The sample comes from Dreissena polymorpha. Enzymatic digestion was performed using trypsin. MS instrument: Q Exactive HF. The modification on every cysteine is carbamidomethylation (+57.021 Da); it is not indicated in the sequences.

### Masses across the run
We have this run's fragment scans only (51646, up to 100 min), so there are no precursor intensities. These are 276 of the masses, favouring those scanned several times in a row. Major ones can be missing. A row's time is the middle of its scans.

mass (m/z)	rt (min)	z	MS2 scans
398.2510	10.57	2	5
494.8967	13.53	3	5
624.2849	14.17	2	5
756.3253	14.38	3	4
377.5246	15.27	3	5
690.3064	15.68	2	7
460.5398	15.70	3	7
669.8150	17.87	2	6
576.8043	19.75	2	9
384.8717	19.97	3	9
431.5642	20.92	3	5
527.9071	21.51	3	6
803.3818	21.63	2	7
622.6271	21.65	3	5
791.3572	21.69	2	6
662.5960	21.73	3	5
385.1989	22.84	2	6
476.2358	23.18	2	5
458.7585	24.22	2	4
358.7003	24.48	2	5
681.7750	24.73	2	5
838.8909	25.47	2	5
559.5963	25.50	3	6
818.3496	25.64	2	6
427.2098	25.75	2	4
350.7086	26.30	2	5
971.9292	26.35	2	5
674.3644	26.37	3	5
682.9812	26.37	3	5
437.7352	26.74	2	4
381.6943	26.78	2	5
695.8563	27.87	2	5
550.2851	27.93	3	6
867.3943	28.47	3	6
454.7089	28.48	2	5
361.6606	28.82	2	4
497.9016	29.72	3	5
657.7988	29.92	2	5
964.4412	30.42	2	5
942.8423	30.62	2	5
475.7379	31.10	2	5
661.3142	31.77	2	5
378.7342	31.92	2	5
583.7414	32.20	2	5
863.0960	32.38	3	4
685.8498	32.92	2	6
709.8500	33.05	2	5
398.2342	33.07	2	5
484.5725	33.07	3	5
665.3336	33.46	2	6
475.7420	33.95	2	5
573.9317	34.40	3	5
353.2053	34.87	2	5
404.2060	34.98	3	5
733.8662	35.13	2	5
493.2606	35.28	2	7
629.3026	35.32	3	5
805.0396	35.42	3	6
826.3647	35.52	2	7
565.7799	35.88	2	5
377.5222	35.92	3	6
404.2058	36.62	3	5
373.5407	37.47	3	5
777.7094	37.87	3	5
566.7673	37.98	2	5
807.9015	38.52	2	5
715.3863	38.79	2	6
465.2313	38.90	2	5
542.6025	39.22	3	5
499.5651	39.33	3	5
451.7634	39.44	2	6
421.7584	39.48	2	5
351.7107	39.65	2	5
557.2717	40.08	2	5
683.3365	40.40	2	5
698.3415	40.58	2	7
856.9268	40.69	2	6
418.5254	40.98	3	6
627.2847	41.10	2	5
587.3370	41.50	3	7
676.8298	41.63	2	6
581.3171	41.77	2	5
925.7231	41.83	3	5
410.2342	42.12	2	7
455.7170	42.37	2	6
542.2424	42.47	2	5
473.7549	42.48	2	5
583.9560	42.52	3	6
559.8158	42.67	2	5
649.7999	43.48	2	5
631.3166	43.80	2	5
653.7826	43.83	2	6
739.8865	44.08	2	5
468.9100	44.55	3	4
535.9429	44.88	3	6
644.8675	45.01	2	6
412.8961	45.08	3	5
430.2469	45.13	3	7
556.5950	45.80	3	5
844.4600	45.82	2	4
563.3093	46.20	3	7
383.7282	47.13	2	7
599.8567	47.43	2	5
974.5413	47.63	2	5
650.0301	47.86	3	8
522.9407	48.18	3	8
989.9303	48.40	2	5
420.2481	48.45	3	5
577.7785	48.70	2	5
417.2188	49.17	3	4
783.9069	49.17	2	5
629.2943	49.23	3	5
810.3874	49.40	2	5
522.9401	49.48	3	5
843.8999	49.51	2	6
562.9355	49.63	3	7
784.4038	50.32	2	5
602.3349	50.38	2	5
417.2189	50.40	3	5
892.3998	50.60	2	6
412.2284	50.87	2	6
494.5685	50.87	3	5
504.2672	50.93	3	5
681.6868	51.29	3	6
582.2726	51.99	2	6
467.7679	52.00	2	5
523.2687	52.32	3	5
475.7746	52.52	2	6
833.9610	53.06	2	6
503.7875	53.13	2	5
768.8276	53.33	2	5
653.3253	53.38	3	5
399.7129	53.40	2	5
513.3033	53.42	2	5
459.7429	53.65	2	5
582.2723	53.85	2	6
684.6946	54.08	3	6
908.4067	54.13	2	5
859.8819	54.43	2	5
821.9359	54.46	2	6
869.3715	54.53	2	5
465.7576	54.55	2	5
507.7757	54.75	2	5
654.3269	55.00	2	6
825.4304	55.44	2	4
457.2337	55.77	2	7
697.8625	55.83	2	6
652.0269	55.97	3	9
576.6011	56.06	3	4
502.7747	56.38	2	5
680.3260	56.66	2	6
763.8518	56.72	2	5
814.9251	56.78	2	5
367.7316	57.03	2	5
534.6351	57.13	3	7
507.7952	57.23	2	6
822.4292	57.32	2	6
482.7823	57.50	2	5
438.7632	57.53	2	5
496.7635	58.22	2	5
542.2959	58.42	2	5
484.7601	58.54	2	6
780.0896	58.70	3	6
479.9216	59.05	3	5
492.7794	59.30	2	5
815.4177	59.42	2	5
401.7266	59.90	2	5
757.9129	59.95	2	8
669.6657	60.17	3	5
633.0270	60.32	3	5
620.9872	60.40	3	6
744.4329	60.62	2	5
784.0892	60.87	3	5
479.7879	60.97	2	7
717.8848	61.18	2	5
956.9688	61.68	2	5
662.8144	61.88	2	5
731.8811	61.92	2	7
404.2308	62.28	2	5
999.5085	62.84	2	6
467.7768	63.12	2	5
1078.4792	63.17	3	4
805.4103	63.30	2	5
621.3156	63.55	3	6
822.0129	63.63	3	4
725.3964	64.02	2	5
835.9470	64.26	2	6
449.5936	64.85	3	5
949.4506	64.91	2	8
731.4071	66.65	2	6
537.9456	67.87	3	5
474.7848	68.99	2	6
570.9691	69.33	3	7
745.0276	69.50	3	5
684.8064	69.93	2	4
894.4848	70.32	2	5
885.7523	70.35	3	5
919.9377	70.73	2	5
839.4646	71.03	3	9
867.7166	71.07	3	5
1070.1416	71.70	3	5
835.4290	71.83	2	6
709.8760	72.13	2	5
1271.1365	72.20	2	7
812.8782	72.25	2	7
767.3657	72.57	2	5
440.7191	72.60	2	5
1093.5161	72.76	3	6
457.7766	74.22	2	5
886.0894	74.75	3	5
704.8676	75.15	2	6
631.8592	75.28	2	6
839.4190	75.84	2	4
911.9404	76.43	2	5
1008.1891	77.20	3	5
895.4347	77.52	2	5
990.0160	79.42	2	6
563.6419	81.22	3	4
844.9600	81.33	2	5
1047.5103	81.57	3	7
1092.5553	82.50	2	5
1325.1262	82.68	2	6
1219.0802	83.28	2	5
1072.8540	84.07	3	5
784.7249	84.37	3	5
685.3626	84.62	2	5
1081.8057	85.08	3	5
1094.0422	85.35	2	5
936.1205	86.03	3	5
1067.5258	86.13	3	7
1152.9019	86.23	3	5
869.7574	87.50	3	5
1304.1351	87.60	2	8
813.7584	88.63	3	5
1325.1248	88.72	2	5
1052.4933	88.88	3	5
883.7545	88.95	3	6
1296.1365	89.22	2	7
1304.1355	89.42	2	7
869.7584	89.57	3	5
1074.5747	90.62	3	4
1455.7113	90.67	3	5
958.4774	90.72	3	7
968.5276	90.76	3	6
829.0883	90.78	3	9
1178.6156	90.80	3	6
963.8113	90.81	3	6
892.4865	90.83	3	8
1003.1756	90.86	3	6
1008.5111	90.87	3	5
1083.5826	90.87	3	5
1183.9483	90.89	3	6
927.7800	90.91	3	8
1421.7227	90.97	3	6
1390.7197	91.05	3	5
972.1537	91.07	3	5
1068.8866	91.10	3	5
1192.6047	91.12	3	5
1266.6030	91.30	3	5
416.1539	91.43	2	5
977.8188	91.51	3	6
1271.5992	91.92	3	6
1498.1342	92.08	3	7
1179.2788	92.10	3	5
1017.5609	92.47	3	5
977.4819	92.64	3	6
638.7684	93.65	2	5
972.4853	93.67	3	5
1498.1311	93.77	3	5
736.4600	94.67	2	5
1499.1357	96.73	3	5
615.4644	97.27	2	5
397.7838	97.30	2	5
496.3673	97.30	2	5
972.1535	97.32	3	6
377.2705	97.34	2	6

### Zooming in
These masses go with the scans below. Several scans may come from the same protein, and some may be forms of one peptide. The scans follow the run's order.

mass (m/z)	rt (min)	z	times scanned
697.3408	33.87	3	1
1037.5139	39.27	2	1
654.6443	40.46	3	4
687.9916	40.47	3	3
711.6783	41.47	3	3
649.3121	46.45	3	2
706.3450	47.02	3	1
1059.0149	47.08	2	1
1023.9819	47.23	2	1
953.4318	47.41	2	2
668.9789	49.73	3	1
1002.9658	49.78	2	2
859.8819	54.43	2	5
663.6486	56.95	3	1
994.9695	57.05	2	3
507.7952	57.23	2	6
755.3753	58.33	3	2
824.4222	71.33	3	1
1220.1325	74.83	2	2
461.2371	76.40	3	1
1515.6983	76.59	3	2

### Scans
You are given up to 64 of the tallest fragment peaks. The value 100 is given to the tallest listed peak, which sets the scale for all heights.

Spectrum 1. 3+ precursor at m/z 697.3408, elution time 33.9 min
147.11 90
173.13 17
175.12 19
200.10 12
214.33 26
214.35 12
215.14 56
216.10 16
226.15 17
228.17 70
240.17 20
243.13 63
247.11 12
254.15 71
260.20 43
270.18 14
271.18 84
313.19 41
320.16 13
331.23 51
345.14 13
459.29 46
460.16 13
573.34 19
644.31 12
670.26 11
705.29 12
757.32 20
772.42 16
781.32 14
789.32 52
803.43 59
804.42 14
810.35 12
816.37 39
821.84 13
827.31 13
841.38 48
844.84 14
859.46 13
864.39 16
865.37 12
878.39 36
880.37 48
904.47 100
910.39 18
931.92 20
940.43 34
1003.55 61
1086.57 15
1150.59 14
Putative IDs:
1) VKYGYDDVM[+15.9949]VTTENPSKK [99%]
Ion assignments: 147.11 [y1], 459.29 [y4], 573.34 [y5], 803.43 [y7], 904.47 [y8], 1003.55 [y9], 1150.59 [y10], 931.92 [y16++], 228.17 [b2], 841.38 [b7], 940.43 [b8], 644.31 [b11++], 816.37 [b14++], 1086.57 [y10-CH4SO], 313.19 [internal PSK], 345.14 [internal TEN]

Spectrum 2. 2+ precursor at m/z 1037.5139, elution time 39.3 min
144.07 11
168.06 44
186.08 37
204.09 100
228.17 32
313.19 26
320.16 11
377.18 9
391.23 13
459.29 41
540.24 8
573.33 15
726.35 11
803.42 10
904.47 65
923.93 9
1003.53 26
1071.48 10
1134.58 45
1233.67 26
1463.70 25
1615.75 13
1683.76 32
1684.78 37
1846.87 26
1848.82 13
Relative to scan 1, the neutral mass is about 15.99 Da lighter. The peaks in common include that scan's b2, y4, y5, y7, y8 and y9. Shifted by that mass, divided by the ion's charge: that scan's y10 to 1134.58, y16++ to 923.93.
Putative IDs:
1) VKYGYDDVMVTTENPSKK [99%]
Ion assignments: 459.29 [y4], 573.33 [y5], 803.42 [y7], 904.47 [y8], 1003.53 [y9], 1134.58 [y10], 1233.67 [y11], 1463.70 [y13], 1683.76 [y15], 1846.87 [y16], 923.93 [y16++], 228.17 [b2], 391.23 [b3], 726.35 [b6], 1071.48 [b9], 1615.75 [b14], 313.19 [internal PSK]

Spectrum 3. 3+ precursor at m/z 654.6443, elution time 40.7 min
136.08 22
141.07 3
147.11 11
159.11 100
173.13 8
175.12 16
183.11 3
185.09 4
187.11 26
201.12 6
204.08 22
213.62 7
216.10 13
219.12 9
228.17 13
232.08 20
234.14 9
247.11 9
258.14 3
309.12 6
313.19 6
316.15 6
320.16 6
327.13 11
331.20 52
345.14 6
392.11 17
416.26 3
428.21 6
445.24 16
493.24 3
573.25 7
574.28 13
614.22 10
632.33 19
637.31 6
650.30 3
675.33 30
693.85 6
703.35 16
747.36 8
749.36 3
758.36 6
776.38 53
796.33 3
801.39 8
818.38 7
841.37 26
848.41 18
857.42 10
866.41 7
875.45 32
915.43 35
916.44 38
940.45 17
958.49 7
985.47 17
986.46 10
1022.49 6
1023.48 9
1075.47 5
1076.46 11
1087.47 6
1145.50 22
Relative to scan 1, the neutral mass is about 128.09 Da lighter. Recurring here: that scan's b2, b7, b8 and y1. Shifted by that mass: scan 1's y4 to 331.20 (y3 here), y5 to 445.24 (y4 here), y7 to 675.33 (y6 here), y8 to 776.38 (y7 here), y9 to 875.45 (y8 here).
Putative IDs:
1) VKYGYDDVM[+15.9949]VTTENPSK [99%]
Ion assignments: 147.11 [y1], 234.14 [y2], 331.20 [y3], 445.24 [y4], 574.28 [y5], 675.33 [y6], 776.38 [y7], 875.45 [y8], 1022.49 [y9], 228.17 [b2], 841.37 [b7], 940.45 [b8], 1087.47 [b9], 313.19 [y3-H2O], 428.21 [y4-NH3], 758.36 [y7-H2O], 958.49 [y9-CH4SO], 1023.48 [b9-CH4SO], 327.13 [internal TEN-H2O], 345.14 [internal TEN], 136.08 [imm Y]
Looks chimeric with: CACPDGWEGVR (2+, m/z 653.77): 175.12 [y1], 232.08 [b2], 392.11 [b3], 703.35 [y6], 818.38 [y7], 915.43 [y8]

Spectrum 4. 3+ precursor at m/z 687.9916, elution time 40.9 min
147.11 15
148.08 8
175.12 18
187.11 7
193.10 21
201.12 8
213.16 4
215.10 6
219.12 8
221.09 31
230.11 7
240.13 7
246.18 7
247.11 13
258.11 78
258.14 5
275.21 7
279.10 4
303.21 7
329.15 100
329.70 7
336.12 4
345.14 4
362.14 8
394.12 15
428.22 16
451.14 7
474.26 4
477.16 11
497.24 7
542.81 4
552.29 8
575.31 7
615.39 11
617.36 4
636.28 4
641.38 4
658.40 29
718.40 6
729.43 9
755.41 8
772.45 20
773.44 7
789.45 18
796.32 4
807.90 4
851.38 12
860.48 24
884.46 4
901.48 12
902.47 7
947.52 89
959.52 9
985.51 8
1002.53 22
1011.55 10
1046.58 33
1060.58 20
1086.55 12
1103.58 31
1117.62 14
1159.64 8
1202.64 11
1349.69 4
Putative IDs:
1) YGYDDVM[+15.9949]VTTENPSK[+43.0058]KR [85%]
2) anything else [15%]
Ion assignments: 175.12 [y1], 303.21 [y2], 658.40 [y5], 329.70 [y5++], 772.45 [y6], 901.48 [y7], 1002.53 [y8], 1103.58 [y9], 552.29 [y9++], 1202.64 [y10], 1349.69 [y11], 221.09 [b2], 641.38 [y5-NH3], 755.41 [y6-NH3], 884.46 [y7-NH3], 985.51 [y8-NH3], 1086.55 [y9-NH3], 796.32 [b7-CH4SO], 193.10 [a2], 336.12 [internal GYD], 345.14 [internal TEN], 362.14 [internal DVM[+15.9949]], 394.12 [internal YDD], 451.14 [internal GYDD], 477.16 [internal DDVM[+15.9949]]

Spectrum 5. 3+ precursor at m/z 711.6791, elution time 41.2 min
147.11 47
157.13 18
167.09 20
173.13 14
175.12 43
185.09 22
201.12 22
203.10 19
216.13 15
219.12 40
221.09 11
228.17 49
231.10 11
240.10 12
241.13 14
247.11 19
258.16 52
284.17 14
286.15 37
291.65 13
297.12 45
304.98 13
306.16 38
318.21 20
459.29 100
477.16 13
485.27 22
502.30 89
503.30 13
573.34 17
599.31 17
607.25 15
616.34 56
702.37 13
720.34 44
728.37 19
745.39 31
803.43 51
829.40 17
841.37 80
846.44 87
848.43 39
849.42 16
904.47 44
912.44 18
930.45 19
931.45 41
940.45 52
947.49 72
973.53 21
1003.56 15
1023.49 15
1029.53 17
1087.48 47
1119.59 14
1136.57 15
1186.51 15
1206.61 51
Against scan 1, this peptide measures about 43.01 Da heavier. Recurring here: scan 1's b2, b7, b8 and y1. Shifted by that mass: that scan's y4 to 502.30, y5 to 616.34, y7 to 846.44, y8 to 947.49.
Putative IDs:
1) VKYGYDDVM[+15.9949]VTTENPSK[+43.0058]K [90%]
Ion assignments: 147.11 [y1], 318.21 [y2], 502.30 [y4], 616.34 [y5], 745.39 [y6], 846.44 [y7], 947.49 [y8], 228.17 [b2], 306.16 [b5++], 841.37 [b7], 940.45 [b8], 1087.48 [b9], 485.27 [y4-NH3], 599.31 [y5-NH3], 728.37 [y6-NH3], 829.40 [y7-NH3], 930.45 [y8-NH3], 1029.53 [y9-NH3], 912.44 [a8], 173.13 [internal VT-CO], 185.09 [internal PS], 201.12 [internal VT], 203.10 [internal TT], 219.12 [internal VM[+15.9949]-CO], 221.09 [internal YG], 231.10 [internal TE], 247.11 [internal VM[+15.9949]], 477.16 [internal DDVM[+15.9949]]

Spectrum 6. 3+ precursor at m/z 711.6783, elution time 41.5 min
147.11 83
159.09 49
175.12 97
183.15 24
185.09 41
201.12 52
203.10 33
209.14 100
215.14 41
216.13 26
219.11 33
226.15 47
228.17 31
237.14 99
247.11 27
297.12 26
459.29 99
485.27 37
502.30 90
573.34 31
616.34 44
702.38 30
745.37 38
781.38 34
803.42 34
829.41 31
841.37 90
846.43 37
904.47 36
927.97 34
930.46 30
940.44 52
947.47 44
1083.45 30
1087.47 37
Same precursor as scan 5 and at about the same time. The peaks in common include that scan's b7, b8, b9, y1, y4, y5, y7 and y8.
Putative IDs:
1) VKYGYDDVM[+15.9949]VTTENPSK[+43.0058]K [90%]
Ion assignments: 147.11 [y1], 502.30 [y4], 616.34 [y5], 846.43 [y7], 947.47 [y8], 228.17 [b2], 841.37 [b7], 940.44 [b8], 1087.47 [b9], 485.27 [y4-NH3], 829.41 [y7-NH3], 930.46 [y8-NH3]

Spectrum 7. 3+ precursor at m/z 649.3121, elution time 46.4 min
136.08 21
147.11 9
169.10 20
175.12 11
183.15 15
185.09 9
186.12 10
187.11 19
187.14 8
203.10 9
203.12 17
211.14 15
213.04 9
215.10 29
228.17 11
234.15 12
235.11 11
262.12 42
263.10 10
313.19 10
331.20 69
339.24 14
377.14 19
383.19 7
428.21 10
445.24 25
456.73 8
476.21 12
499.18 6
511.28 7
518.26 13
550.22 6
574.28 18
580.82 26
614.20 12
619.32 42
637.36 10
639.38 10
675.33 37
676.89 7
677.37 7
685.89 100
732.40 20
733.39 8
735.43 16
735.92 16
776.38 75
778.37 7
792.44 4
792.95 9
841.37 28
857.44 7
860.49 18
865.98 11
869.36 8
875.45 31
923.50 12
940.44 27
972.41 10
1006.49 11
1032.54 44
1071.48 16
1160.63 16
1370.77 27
Relative to scan 3, the neutral mass is about 16.00 Da lighter. Recurring here: scan 3's y1, y2, y3, y4, y5, y6, y7 and y8. Shifted by that mass: scan 3's b9 to 1071.48, y9 to 1006.49.
Putative IDs:
1) VKYGYDDVMVTTENPSK [99%]
Ion assignments: 147.11 [y1], 234.15 [y2], 331.20 [y3], 445.24 [y4], 574.28 [y5], 675.33 [y6], 776.38 [y7], 875.45 [y8], 1006.49 [y9], 228.17 [b2], 841.37 [b7], 940.44 [b8], 1071.48 [b9], 313.19 [y3-H2O], 428.21 [y4-NH3], 857.44 [y8-H2O], 211.14 [b2-NH3], 499.18 [internal YGYD], 136.08 [imm Y]
Looks chimeric with: VDFNVPLKGDKITNTQR (3+, m/z 649.02): 175.12 [y1], 215.10 [b2], 476.21 [b4], 518.26 [y4], 619.32 [y5], 732.40 [y6], 860.49 [y7], 1032.54 [y9], 1160.63 [y10], 1370.77 [y12]

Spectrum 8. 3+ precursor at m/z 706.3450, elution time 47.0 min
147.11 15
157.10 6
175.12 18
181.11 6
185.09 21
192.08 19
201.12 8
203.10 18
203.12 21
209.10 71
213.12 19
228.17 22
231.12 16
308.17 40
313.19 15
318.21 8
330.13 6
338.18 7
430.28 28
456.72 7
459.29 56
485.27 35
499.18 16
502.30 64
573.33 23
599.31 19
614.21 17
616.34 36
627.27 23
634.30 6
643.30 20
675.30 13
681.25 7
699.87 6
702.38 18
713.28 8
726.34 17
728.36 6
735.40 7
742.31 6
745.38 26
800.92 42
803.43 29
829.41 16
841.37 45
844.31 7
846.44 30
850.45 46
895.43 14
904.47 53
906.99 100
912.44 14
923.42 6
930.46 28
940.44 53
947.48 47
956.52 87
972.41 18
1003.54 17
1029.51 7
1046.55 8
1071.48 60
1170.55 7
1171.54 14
Compared with scan 6, the neutral mass is about 16.00 Da lighter. The peaks in common include that scan's b2, b7, b8, y1, y4, y5, y7 and y8. Shifted by that mass: scan 6's b9 to 1071.48.
Putative IDs:
1) VKYGYDDVMVTTENPSK[+43.0058]K [90%]
Ion assignments: 147.11 [y1], 318.21 [y2], 502.30 [y4], 616.34 [y5], 745.38 [y6], 846.44 [y7], 947.48 [y8], 1046.55 [y9], 228.17 [b2], 726.34 [b6], 841.37 [b7], 940.44 [b8], 1071.48 [b9], 1170.55 [b10], 485.27 [y4-NH3], 599.31 [y5-NH3], 728.36 [y6-NH3], 829.41 [y7-NH3], 930.46 [y8-NH3], 1029.51 [y9-NH3], 923.42 [b8-NH3], 912.44 [a8], 330.13 [internal DDV], 499.18 [internal YGYD]

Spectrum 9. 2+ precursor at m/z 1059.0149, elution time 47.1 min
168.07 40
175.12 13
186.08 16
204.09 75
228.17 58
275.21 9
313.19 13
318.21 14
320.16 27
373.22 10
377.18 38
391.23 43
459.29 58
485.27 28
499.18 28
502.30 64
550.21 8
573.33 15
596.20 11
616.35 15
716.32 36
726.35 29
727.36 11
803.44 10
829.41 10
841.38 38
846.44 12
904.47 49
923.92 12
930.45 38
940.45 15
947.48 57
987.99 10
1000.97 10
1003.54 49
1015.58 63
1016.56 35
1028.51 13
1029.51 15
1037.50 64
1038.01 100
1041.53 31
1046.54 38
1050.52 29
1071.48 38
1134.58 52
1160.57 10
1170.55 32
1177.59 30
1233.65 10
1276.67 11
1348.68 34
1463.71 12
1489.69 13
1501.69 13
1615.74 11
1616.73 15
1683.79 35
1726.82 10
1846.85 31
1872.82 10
Same neutral mass as scan 8, in a different charge state and at about the same time. Shared peaks include scan 8's b9, b10, y2, y4, y5, y7, y8 and y9.
Putative IDs:
1) VKYGYDDVMVTTENPSK[+43.0058]K [90%]
Ion assignments: 318.21 [y2], 502.30 [y4], 616.35 [y5], 846.44 [y7], 947.48 [y8], 1046.54 [y9], 1177.59 [y10], 1276.67 [y11], 1726.82 [y15], 228.17 [b2], 391.23 [b3], 726.35 [b6], 841.38 [b7], 940.45 [b8], 1071.48 [b9], 1170.55 [b10], 1501.69 [b13], 1615.74 [b14], 485.27 [y4-NH3], 727.36 [y6-H2O], 829.41 [y7-NH3], 930.45 [y8-NH3], 1029.51 [y9-NH3], 1160.57 [y10-NH3], 1489.69 [y13-NH3], 1872.82 [y16-NH3], 1000.97 [y17-NH3++], 373.22 [b3-H2O], 1050.52 [parent-NH3++], 499.18 [internal YGYD]

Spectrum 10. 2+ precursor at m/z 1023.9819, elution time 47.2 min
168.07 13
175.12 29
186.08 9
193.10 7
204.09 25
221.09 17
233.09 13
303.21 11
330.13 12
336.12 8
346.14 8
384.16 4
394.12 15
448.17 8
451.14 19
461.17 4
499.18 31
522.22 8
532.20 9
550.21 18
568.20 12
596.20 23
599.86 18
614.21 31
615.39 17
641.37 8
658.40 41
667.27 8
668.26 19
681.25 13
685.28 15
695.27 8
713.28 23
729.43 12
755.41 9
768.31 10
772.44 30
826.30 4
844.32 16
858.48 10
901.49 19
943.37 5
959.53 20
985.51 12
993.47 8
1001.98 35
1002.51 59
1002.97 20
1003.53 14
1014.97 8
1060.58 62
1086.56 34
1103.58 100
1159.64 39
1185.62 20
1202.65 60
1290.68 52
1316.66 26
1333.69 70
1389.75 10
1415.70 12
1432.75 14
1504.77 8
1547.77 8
Putative IDs: no peptide assigned

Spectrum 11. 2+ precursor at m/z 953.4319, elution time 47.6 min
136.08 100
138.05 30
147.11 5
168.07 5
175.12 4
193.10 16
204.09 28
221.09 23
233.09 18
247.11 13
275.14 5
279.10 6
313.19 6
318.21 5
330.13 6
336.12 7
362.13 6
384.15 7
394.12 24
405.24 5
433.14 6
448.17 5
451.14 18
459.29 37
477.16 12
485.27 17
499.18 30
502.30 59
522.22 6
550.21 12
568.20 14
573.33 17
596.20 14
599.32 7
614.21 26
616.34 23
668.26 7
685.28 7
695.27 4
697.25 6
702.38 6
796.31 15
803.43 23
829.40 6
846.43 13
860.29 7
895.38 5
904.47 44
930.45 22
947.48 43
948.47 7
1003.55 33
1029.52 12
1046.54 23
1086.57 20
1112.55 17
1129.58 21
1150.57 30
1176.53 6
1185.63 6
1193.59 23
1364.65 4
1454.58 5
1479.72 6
Against scan 4, this peptide measures about 156.10 Da lighter. Shared peaks include that scan's b2. Moved by the same mass: scan 4's y2 to 147.11 (y1 here), y5 to 502.30 (y4 here), y6 to 616.34 (y5 here), y8 to 846.43 (y7 here), y9 to 947.48 (y8 here).
Putative IDs:
1) YGYDDVM[+15.9949]VTTENPSK[+43.0058]K [90%]
Ion assignments: 147.11 [y1], 318.21 [y2], 405.24 [y3], 502.30 [y4], 616.34 [y5], 846.43 [y7], 947.48 [y8], 1046.54 [y9], 1193.59 [y10], 221.09 [b2], 384.15 [b3], 499.18 [b4], 614.21 [b5], 485.27 [y4-NH3], 599.32 [y5-NH3], 829.40 [y7-NH3], 930.45 [y8-NH3], 1029.52 [y9-NH3], 1129.58 [y10-CH4SO], 596.20 [b5-H2O], 695.27 [b6-H2O], 796.31 [b7-CH4SO], 895.38 [b8-CH4SO], 193.10 [a2], 247.11 [internal VM[+15.9949]], 279.10 [internal YD], 330.13 [internal DDV], 336.12 [internal GYD], 394.12 [internal YDD], 451.14 [internal GYDD], 477.16 [internal DDVM[+15.9949]], 136.08 [imm Y]

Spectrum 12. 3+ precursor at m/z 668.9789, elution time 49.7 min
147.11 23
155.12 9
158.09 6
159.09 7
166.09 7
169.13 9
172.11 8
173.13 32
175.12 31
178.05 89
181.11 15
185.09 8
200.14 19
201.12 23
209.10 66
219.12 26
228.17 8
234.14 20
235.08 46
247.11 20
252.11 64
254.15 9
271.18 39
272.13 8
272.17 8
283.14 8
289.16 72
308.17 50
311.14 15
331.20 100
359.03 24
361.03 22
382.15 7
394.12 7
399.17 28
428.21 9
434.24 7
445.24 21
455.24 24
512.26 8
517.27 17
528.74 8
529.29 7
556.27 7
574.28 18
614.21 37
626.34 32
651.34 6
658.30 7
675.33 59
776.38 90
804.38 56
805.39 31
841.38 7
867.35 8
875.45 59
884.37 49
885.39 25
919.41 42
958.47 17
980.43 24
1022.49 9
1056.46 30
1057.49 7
Relative to scan 3, the neutral mass is about 43.00 Da heavier. Shared peaks include scan 3's y1, y2, y3, y4, y5, y6, y7 and y8. Moved by the same mass: scan 3's b2 to 271.18, b7 to 884.37.
Putative IDs:
1) VK[+43.0058]YGYDDVM[+15.9949]VTTENPSK [85%]
2) [+43.0058]-VKYGYDDVM[+15.9949]VTTENPSK [5%]
The peaks do not settle the modification site.
Ion assignments under the best match: 147.11 [y1], 234.14 [y2], 331.20 [y3], 445.24 [y4], 574.28 [y5], 675.33 [y6], 776.38 [y7], 875.45 [y8], 271.18 [b2], 434.24 [b3], 884.37 [b7], 428.21 [y4-NH3], 556.27 [y5-H2O], 254.15 [b2-NH3], 867.35 [b7-NH3], 394.12 [internal YDD]

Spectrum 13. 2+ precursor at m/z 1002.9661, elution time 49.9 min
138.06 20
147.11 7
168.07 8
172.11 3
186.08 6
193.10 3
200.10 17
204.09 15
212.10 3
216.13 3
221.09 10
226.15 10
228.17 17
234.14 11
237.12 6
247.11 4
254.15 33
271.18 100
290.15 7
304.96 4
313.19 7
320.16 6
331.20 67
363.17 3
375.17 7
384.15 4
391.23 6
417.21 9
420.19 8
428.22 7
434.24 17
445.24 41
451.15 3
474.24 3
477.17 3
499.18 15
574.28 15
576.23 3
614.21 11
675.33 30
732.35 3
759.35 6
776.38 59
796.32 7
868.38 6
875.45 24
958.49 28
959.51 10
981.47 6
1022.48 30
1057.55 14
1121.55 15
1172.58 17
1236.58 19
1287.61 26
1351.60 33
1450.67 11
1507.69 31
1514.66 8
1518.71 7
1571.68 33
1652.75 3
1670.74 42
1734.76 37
Same neutral mass as scan 12, at another charge and at about the same time. The peaks in common include scan 12's y1, y2, y3, y4, y5, y6, y7 and y8.
Putative IDs:
1) VK[+43.0058]YGYDDVM[+15.9949]VTTENPSK [90%]
Ion assignments: 147.11 [y1], 234.14 [y2], 331.20 [y3], 445.24 [y4], 574.28 [y5], 675.33 [y6], 776.38 [y7], 875.45 [y8], 1022.48 [y9], 1121.55 [y10], 1236.58 [y11], 1351.60 [y12], 1514.66 [y13], 1571.68 [y14], 1734.76 [y15], 271.18 [b2], 434.24 [b3], 216.13 [y2-H2O], 313.19 [y3-H2O], 428.22 [y4-NH3], 759.35 [y7-NH3], 958.49 [y9-CH4SO], 1057.55 [y10-CH4SO], 1172.58 [y11-CH4SO], 1287.61 [y12-CH4SO], 1450.67 [y13-CH4SO], 1507.69 [y14-CH4SO], 1670.74 [y15-CH4SO], 254.15 [b2-NH3], 417.21 [b3-NH3], 474.24 [b4-NH3], 193.10 [internal YG-CO], 212.10 [internal NP], 221.09 [internal YG], 247.11 [internal VM[+15.9949]], 384.15 [internal YGY], 451.15 [internal GYDD], 477.17 [internal DDVM[+15.9949]], 499.18 [internal YGYD]

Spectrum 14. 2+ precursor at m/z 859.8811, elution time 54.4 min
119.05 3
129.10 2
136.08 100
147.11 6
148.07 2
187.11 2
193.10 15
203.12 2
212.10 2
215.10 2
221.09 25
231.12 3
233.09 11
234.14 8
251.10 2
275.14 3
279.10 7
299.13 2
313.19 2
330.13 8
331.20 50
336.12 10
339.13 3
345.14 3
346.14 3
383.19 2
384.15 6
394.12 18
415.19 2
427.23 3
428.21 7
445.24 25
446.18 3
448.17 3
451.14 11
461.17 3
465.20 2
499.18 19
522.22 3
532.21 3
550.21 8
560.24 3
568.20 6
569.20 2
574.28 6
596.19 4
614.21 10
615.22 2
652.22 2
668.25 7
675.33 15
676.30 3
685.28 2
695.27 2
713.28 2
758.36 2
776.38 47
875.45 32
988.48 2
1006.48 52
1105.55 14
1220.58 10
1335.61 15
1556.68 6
Against scan 7, this peptide measures about 227.17 Da lighter. Shared peaks include scan 7's y2, y3, y4, y5, y6, y7, y8 and y9. Moved by the same mass: scan 7's b7 to 614.21 (b5 here), b8 to 713.28 (b6 here).
Putative IDs:
1) YGYDDVMVTTENPSK [99%]
Ion assignments: 147.11 [y1], 234.14 [y2], 331.20 [y3], 445.24 [y4], 574.28 [y5], 675.33 [y6], 776.38 [y7], 875.45 [y8], 1006.48 [y9], 1105.55 [y10], 1220.58 [y11], 1335.61 [y12], 221.09 [b2], 384.15 [b3], 499.18 [b4], 614.21 [b5], 713.28 [b6], 129.10 [y1-H2O], 313.19 [y3-H2O], 427.23 [y4-H2O], 428.21 [y4-NH3], 758.36 [y7-H2O], 988.48 [y9-H2O], 596.19 [b5-H2O], 695.27 [b6-H2O], 193.10 [a2], 685.28 [a6], 187.11 [internal DV-CO], 203.12 [internal VM-CO], 215.10 [internal DV], 231.12 [internal VM], 251.10 [internal YD-CO], 279.10 [internal YD], 330.13 [internal DDV], 336.12 [internal GYD], 345.14 [internal TEN], 346.14 [internal DVM], 394.12 [internal YDD], 451.14 [internal GYDD], 461.17 [internal DDVM], 136.08 [imm Y]

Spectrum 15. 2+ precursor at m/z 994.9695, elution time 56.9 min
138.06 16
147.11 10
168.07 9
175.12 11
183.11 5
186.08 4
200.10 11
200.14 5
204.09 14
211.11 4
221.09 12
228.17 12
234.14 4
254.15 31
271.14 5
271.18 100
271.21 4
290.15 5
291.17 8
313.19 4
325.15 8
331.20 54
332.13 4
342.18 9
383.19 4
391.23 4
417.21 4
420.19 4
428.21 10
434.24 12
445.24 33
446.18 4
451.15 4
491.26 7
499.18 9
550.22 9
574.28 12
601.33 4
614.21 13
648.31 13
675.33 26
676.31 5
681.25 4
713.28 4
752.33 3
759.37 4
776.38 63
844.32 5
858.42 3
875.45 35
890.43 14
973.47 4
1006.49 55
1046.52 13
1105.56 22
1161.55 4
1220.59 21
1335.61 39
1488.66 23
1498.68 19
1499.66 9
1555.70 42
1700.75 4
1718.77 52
Relative to scan 12, this peptide measures about 15.99 Da lighter. Recurring here: that scan's y1, y2, y3, y4, y5, y6, y7 and y8.
Putative IDs:
1) VK[+43.0058]YGYDDVMVTTENPSK [90%]
Ion assignments: 147.11 [y1], 234.14 [y2], 331.20 [y3], 445.24 [y4], 574.28 [y5], 675.33 [y6], 776.38 [y7], 875.45 [y8], 1006.49 [y9], 1105.56 [y10], 1220.59 [y11], 1335.61 [y12], 1498.68 [y13], 1555.70 [y14], 1718.77 [y15], 271.18 [b2], 434.24 [b3], 491.26 [b4], 313.19 [y3-H2O], 428.21 [y4-NH3], 759.37 [y7-NH3], 858.42 [y8-NH3], 1700.75 [y15-H2O], 254.15 [b2-NH3], 417.21 [b3-NH3], 752.33 [b6-NH3], 221.09 [internal YG], 451.15 [internal GYDD], 499.18 [internal YGYD]

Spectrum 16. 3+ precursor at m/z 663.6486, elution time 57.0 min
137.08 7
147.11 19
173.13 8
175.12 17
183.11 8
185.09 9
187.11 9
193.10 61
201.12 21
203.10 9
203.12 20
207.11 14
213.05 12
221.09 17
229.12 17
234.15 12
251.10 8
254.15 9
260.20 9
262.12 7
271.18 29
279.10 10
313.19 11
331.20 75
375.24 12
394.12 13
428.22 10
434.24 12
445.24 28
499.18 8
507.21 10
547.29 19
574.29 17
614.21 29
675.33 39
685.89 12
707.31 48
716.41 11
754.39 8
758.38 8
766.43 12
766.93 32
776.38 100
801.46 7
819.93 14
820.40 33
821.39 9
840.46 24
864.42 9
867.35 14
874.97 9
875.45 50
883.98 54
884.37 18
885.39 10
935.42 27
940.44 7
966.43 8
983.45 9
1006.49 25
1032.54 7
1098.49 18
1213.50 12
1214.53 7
The same neutral mass as scan 15, at another charge and at about the same time. The peaks in common include scan 15's y2, y3, y4, y5, y6, y7, y8 and y9.
Putative IDs:
1) VK[+43.0058]YGYDDVMVTTENPSK [80%]
2) [+43.0058]-VKYGYDDVMVTTENPSK [10%]
The peaks do not settle the modification site.
Ion assignments under the best match: 147.11 [y1], 234.15 [y2], 331.20 [y3], 445.24 [y4], 574.29 [y5], 675.33 [y6], 776.38 [y7], 875.45 [y8], 1006.49 [y9], 271.18 [b2], 434.24 [b3], 983.45 [b8], 313.19 [y3-H2O], 428.22 [y4-NH3], 758.38 [y7-H2O], 254.15 [b2-NH3], 867.35 [b7-NH3], 966.43 [b8-NH3], 173.13 [internal VT-CO], 183.11 [internal VT-H2O], 185.09 [internal PS], 193.10 [internal YG-CO], 201.12 [internal VT], 203.10 [internal TT], 221.09 [internal YG], 251.10 [internal YD-CO], 279.10 [internal YD], 394.12 [internal YDD], 499.18 [internal YGYD]

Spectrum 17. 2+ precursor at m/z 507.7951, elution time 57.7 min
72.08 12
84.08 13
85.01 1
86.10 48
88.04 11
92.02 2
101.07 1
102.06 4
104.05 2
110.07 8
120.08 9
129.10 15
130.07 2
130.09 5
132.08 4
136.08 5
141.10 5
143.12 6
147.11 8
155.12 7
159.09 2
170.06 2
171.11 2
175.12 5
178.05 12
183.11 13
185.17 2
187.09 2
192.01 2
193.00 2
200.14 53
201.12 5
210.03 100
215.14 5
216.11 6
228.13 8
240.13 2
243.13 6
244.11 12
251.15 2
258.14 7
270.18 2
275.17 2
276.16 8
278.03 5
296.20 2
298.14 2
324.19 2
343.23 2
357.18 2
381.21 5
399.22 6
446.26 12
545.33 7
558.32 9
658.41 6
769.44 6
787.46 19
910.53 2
Putative IDs:
1) NIELVGLEK [99%]
Ion assignments: 147.11 [y1], 276.16 [y2], 446.26 [y4], 545.33 [y5], 658.41 [y6], 787.46 [y7], 228.13 [b2], 357.18 [b3], 129.10 [y1-H2O], 130.09 [y1-NH3], 258.14 [y2-H2O], 769.44 [y7-H2O], 200.14 [a2], 270.18 [internal LVG], 399.22 [internal ELVG], 72.08 [imm V], 84.08 [imm K-NH3], 86.10 [imm L/I], 102.06 [imm E]

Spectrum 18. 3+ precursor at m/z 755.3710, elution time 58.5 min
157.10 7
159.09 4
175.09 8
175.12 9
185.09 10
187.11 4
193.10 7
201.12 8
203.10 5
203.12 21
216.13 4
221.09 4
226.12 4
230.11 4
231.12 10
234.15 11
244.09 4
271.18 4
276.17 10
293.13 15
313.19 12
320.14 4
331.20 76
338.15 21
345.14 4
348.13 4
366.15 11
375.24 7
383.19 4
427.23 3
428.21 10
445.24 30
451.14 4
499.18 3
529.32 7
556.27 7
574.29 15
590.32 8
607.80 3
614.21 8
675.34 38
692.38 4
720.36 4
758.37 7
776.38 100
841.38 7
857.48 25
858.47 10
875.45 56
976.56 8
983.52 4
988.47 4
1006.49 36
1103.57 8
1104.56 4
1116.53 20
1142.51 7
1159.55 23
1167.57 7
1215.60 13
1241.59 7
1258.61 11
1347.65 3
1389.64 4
Against scan 15, this peptide measures about 275.17 Da heavier. Shared peaks include that scan's y2, y3, y4, y5, y6, y7, y8 and y9.
Putative IDs:
1) FKVK[+43.0058]YGYDDVMVTTENPSK [90%]
Ion assignments: 234.15 [y2], 331.20 [y3], 445.24 [y4], 574.29 [y5], 675.34 [y6], 776.38 [y7], 875.45 [y8], 1006.49 [y9], 276.17 [b2], 375.24 [b3], 1159.55 [b9], 1258.61 [b10], 1389.64 [b11], 216.13 [y2-H2O], 313.19 [y3-H2O], 157.10 [y3-H2O++], 427.23 [y4-H2O], 428.21 [y4-NH3], 556.27 [y5-H2O], 758.37 [y7-H2O], 988.47 [y9-H2O], 529.32 [b4-NH3], 692.38 [b5-NH3], 1142.51 [b9-NH3], 1241.59 [b10-NH3], 185.09 [internal PS], 193.10 [internal YG-CO], 201.12 [internal VT], 203.10 [internal TT], 203.12 [internal VM-CO], 221.09 [internal YG], 231.12 [internal VM], 244.09 [internal EN], 271.18 [internal VK[+43.0058]], 345.14 [internal TEN], 451.14 [internal GYDD], 499.18 [internal YGYD]

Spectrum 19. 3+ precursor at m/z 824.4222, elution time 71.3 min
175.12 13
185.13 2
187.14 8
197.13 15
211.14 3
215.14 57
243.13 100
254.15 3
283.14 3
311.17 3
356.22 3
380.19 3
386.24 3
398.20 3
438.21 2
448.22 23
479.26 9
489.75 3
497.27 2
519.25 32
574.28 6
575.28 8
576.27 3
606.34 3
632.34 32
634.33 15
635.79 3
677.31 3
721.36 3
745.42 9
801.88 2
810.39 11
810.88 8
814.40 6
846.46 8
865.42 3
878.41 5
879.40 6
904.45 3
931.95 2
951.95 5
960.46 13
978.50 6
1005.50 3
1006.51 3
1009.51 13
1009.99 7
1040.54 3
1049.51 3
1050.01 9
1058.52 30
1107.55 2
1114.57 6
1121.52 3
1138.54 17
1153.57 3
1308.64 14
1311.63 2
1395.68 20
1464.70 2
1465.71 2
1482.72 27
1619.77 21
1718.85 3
Putative IDs:
1) LEIPVGGSVHSSGIEM[+31.9898]TLLAGSER [90%]
Ion assignments: 175.12 [y1], 448.22 [y4], 519.25 [y5], 632.34 [y6], 745.42 [y7], 846.46 [y8], 1009.51 [y9], 1138.54 [y10], 1308.64 [y12], 1395.68 [y13], 1482.72 [y14], 1619.77 [y15], 810.39 [y15++], 1718.85 [y16], 931.95 [y18++], 960.46 [y19++], 1009.99 [y20++], 1058.52 [y21++], 243.13 [b2], 356.22 [b3], 1121.52 [y10-NH3], 1464.70 [y14-H2O], 801.88 [y15-NH3++], 951.95 [y19-NH3++], 1049.51 [y21-H2O++], 1050.01 [y21-NH3++], 215.14 [a2], 185.13 [internal LA], 197.13 [internal PV], 211.14 [internal IP], 254.15 [internal PVG], 311.17 [internal PVGG], 398.20 [internal PVGGS], 497.27 [internal PVGGSV], 1465.71 [y14-H2O M+1]

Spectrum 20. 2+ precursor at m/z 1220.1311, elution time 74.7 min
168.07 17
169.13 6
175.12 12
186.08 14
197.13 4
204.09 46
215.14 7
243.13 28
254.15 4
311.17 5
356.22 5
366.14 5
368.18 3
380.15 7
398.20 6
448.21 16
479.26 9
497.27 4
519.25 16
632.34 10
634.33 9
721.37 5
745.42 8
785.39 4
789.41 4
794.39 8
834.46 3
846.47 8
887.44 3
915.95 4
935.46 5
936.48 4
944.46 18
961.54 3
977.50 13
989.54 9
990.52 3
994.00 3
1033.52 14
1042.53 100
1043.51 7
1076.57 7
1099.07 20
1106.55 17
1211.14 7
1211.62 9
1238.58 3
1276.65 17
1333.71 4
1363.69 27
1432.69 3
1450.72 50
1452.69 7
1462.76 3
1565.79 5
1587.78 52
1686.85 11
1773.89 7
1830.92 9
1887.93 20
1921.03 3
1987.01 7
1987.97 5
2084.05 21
Against scan 19, the neutral mass is about 32.00 Da lighter. Shared peaks include that scan's b2, b3, y1, y4, y5, y6, y7 and y8. Shifted by that mass: that scan's y9 to 977.50, y10 to 1106.55, y12 to 1276.65, y13 to 1363.69, y14 to 1450.72.
Putative IDs:
1) LEIPVGGSVHSSGIEMTLLAGSER [99%]
Ion assignments: 175.12 [y1], 448.21 [y4], 519.25 [y5], 632.34 [y6], 745.42 [y7], 846.47 [y8], 977.50 [y9], 1106.55 [y10], 1276.65 [y12], 1363.69 [y13], 1450.72 [y14], 1587.78 [y15], 794.39 [y15++], 1686.85 [y16], 1773.89 [y17], 887.44 [y17++], 1830.92 [y18], 915.95 [y18++], 1887.93 [y19], 944.46 [y19++], 1987.01 [y20], 994.00 [y20++], 2084.05 [y21], 1042.53 [y21++], 1099.07 [y22++], 243.13 [b2], 356.22 [b3], 989.54 [b10], 1076.57 [b11], 1333.71 [b14], 1462.76 [b15], 1921.03 [b19], 1432.69 [y14-H2O], 785.39 [y15-H2O++], 935.46 [y19-H2O++], 1033.52 [y21-H2O++], 834.46 [b9-H2O], 215.14 [a2], 1211.14 [parent-H2O++], 1211.62 [parent-NH3++], 169.13 [internal PV-CO], 197.13 [internal PV], 254.15 [internal PVG], 311.17 [internal PVGG], 398.20 [internal PVGGS], 497.27 [internal PVGGSV]

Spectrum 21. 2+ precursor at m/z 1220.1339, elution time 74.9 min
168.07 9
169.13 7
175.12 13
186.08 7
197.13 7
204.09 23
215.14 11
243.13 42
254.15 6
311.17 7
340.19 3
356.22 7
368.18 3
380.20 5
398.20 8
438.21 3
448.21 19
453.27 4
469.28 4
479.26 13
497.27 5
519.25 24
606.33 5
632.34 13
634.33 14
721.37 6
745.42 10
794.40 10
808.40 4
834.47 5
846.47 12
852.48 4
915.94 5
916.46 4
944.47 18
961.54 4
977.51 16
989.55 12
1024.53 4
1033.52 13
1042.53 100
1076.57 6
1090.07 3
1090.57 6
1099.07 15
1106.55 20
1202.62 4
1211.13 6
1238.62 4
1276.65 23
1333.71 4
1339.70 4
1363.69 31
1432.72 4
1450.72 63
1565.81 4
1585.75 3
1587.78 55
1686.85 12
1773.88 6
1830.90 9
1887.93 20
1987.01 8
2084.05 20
Same precursor as scan 20 and at about the same time. The peaks in common include that scan's y16, y17, y18, y19, y19++, y21, y21++ and y22++.
Putative IDs:
1) LEIPVGGSVHSSGIEMTLLAGSER [99%]
Ion assignments: 175.12 [y1], 448.21 [y4], 519.25 [y5], 632.34 [y6], 745.42 [y7], 846.47 [y8], 977.51 [y9], 1106.55 [y10], 1276.65 [y12], 1363.69 [y13], 1450.72 [y14], 1587.78 [y15], 794.40 [y15++], 1686.85 [y16], 1773.88 [y17], 1830.90 [y18], 1887.93 [y19], 944.47 [y19++], 2084.05 [y21], 1042.53 [y21++], 1099.07 [y22++], 243.13 [b2], 356.22 [b3], 453.27 [b4], 852.48 [b9], 989.55 [b10], 1076.57 [b11], 1333.71 [b14], 1432.72 [y14-H2O], 1033.52 [y21-H2O++], 1090.07 [y22-H2O++], 834.47 [b9-H2O], 1202.62 [b13-H2O], 215.14 [a2], 961.54 [a10], 1211.13 [parent-H2O++], 169.13 [internal PV-CO], 197.13 [internal PV], 254.15 [internal PVG], 311.17 [internal PVGG], 340.19 [internal EIP], 398.20 [internal PVGGS], 497.27 [internal PVGGSV], 1090.57 [y22-H2O++ M+1]

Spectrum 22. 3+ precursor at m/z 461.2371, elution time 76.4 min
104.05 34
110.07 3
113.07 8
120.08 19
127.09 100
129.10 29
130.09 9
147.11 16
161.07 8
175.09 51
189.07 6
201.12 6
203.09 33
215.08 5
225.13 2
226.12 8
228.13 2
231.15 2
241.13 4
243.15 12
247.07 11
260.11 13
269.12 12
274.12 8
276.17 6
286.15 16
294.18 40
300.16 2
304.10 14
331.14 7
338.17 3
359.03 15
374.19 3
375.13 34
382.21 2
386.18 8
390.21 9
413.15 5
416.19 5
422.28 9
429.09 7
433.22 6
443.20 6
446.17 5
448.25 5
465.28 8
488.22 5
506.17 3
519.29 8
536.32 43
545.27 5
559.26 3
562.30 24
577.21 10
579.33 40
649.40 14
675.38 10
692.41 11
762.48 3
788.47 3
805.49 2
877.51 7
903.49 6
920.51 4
Putative IDs:
1) AMAGMDLINK[+43.0058]FK [90%]
Ion assignments: 147.11 [y1], 294.18 [y2], 465.28 [y3], 579.33 [y4], 692.41 [y5], 805.49 [y6], 920.51 [y7], 203.09 [b2], 274.12 [b3], 331.14 [b4], 577.21 [b6], 129.10 [y1-H2O], 130.09 [y1-NH3], 276.17 [y2-H2O], 448.25 [y3-NH3], 562.30 [y4-NH3], 675.38 [y5-NH3], 788.47 [y6-NH3], 903.49 [y7-NH3], 175.09 [a2], 161.07 [internal GM-CO], 189.07 [internal GM], 228.13 [internal IN], 247.07 [internal MD], 260.11 [internal MAG], 286.15 [internal NK[+43.0058]], 304.10 [internal GMD], 375.13 [internal AGMD], 433.22 [internal NK[+43.0058]F], 104.05 [imm M], 120.08 [imm F]

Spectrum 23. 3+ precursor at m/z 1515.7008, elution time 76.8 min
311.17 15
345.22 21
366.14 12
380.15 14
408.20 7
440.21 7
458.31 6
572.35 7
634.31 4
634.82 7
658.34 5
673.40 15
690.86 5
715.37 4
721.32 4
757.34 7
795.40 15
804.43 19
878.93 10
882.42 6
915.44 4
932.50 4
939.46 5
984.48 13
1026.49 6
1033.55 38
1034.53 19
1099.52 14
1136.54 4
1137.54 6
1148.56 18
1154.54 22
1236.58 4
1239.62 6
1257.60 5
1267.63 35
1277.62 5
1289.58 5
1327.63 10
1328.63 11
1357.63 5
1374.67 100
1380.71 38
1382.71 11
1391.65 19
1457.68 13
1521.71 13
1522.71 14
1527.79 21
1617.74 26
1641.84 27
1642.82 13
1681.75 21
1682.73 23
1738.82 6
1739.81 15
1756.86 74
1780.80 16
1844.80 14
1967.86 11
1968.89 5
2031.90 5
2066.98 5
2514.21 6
Putative IDs:
1) MYLLHHSGSQILFNDPNVETTDWYCM[+15.9949]PEDTQMTNIIGR as its M+2 isotope [90%]
Ion assignments: 345.22 [y3], 458.31 [y4], 572.35 [y5], 673.40 [y6], 804.43 [y7], 932.50 [y8], 1033.55 [y9], 1148.56 [y10], 1277.62 [y11], 1374.67 [y12], 1521.71 [y13], 1681.75 [y14], 1844.80 [y15], 408.20 [b3], 658.34 [b5], 795.40 [b6], 882.42 [b7], 939.46 [b8], 1026.49 [b9], 1154.54 [b10], 1267.63 [b11], 634.31 [b11++], 1380.71 [b12], 690.86 [b12++], 1527.79 [b13], 1641.84 [b14], 1756.86 [b15], 878.93 [b15++], 984.48 [b17++], 2066.98 [b18], 1357.63 [y12-NH3], 1617.74 [y14-CH4SO], 1780.80 [y15-CH4SO], 1136.54 [b10-H2O], 1738.82 [b15-H2O], 1739.81 [b15-NH3], 1239.62 [a11], 311.17 [internal PNV], 440.21 [internal PNVE], 1137.54 [b10-H2O M+1], 1522.71 [y13 M+1]

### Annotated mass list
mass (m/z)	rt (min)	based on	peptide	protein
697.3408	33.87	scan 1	VKYGYDDVM[+15.9949]VTTENPSKK	Vitellogenin domain-containing protein (A0A9D4BFA6)
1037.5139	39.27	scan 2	VKYGYDDVMVTTENPSKK	Vitellogenin domain-containing protein (A0A9D4BFA6)
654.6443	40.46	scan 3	VKYGYDDVM[+15.9949]VTTENPSK	Vitellogenin domain-containing protein (A0A9D4BFA6)
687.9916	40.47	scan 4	YGYDDVM[+15.9949]VTTENPSK[+43.0058]KR	Vitellogenin domain-containing protein (A0A9D4BFA6)
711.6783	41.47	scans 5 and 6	VKYGYDDVM[+15.9949]VTTENPSK[+43.0058]K	Vitellogenin domain-containing protein (A0A9D4BFA6)
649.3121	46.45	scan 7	VKYGYDDVMVTTENPSK	Vitellogenin domain-containing protein (A0A9D4BFA6)
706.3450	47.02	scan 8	VKYGYDDVMVTTENPSK[+43.0058]K	Vitellogenin domain-containing protein (A0A9D4BFA6)
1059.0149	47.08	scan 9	VKYGYDDVMVTTENPSK[+43.0058]K	Vitellogenin domain-containing protein (A0A9D4BFA6)
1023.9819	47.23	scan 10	no label	-
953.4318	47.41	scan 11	YGYDDVM[+15.9949]VTTENPSK[+43.0058]K	Vitellogenin domain-containing protein (A0A9D4BFA6)
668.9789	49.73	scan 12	VK[+43.0058]YGYDDVM[+15.9949]VTTENPSK (site uncertain)	Vitellogenin domain-containing protein (A0A9D4BFA6)
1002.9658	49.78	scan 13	VK[+43.0058]YGYDDVM[+15.9949]VTTENPSK	Vitellogenin domain-containing protein (A0A9D4BFA6)
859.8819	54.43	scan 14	YGYDDVMVTTENPSK	Vitellogenin domain-containing protein (A0A9D4BFA6)
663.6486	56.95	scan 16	VK[+43.0058]YGYDDVMVTTENPSK (site uncertain)	Vitellogenin domain-containing protein (A0A9D4BFA6)
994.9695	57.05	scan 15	VK[+43.0058]YGYDDVMVTTENPSK	Vitellogenin domain-containing protein (A0A9D4BFA6)
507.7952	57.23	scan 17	NIELVGLEK	Vitellogenin domain-containing protein (A0A9D4BFA6)
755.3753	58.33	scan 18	FKVK[+43.0058]YGYDDVMVTTENPSK	Vitellogenin domain-containing protein (A0A9D4BFA6)
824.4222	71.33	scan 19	LEIPVGGSVHSSGIEM[+31.9898]TLLAGSER	Vitellogenin domain-containing protein (A0A9D4BFA6)
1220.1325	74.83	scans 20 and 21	LEIPVGGSVHSSGIEMTLLAGSER	Vitellogenin domain-containing protein (A0A9D4BFA6)
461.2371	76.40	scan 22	AMAGMDLINK[+43.0058]FK	Vitellogenin domain-containing protein (A0A9D4BFA6)
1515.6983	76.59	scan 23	MYLLHHSGSQILFNDPNVETTDWYCM[+15.9949]PEDTQMTNIIGR as its M+2 isotope	Vitellogenin domain-containing protein (A0A9D4BFA6)

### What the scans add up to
- Scans 1, 2, 3, 4, 5, 6, 7, 8, 9, 11, 12, 13, 14, 15, 16, 17, 18, 19, 20, 21, 22 and 23: 10 peptides of Vitellogenin domain-containing protein (DPMN_192633, A0A9D4BFA6). These scans cover residues 853-873, 932-955, 959-979 and 1005-1042 of its 1555 residues.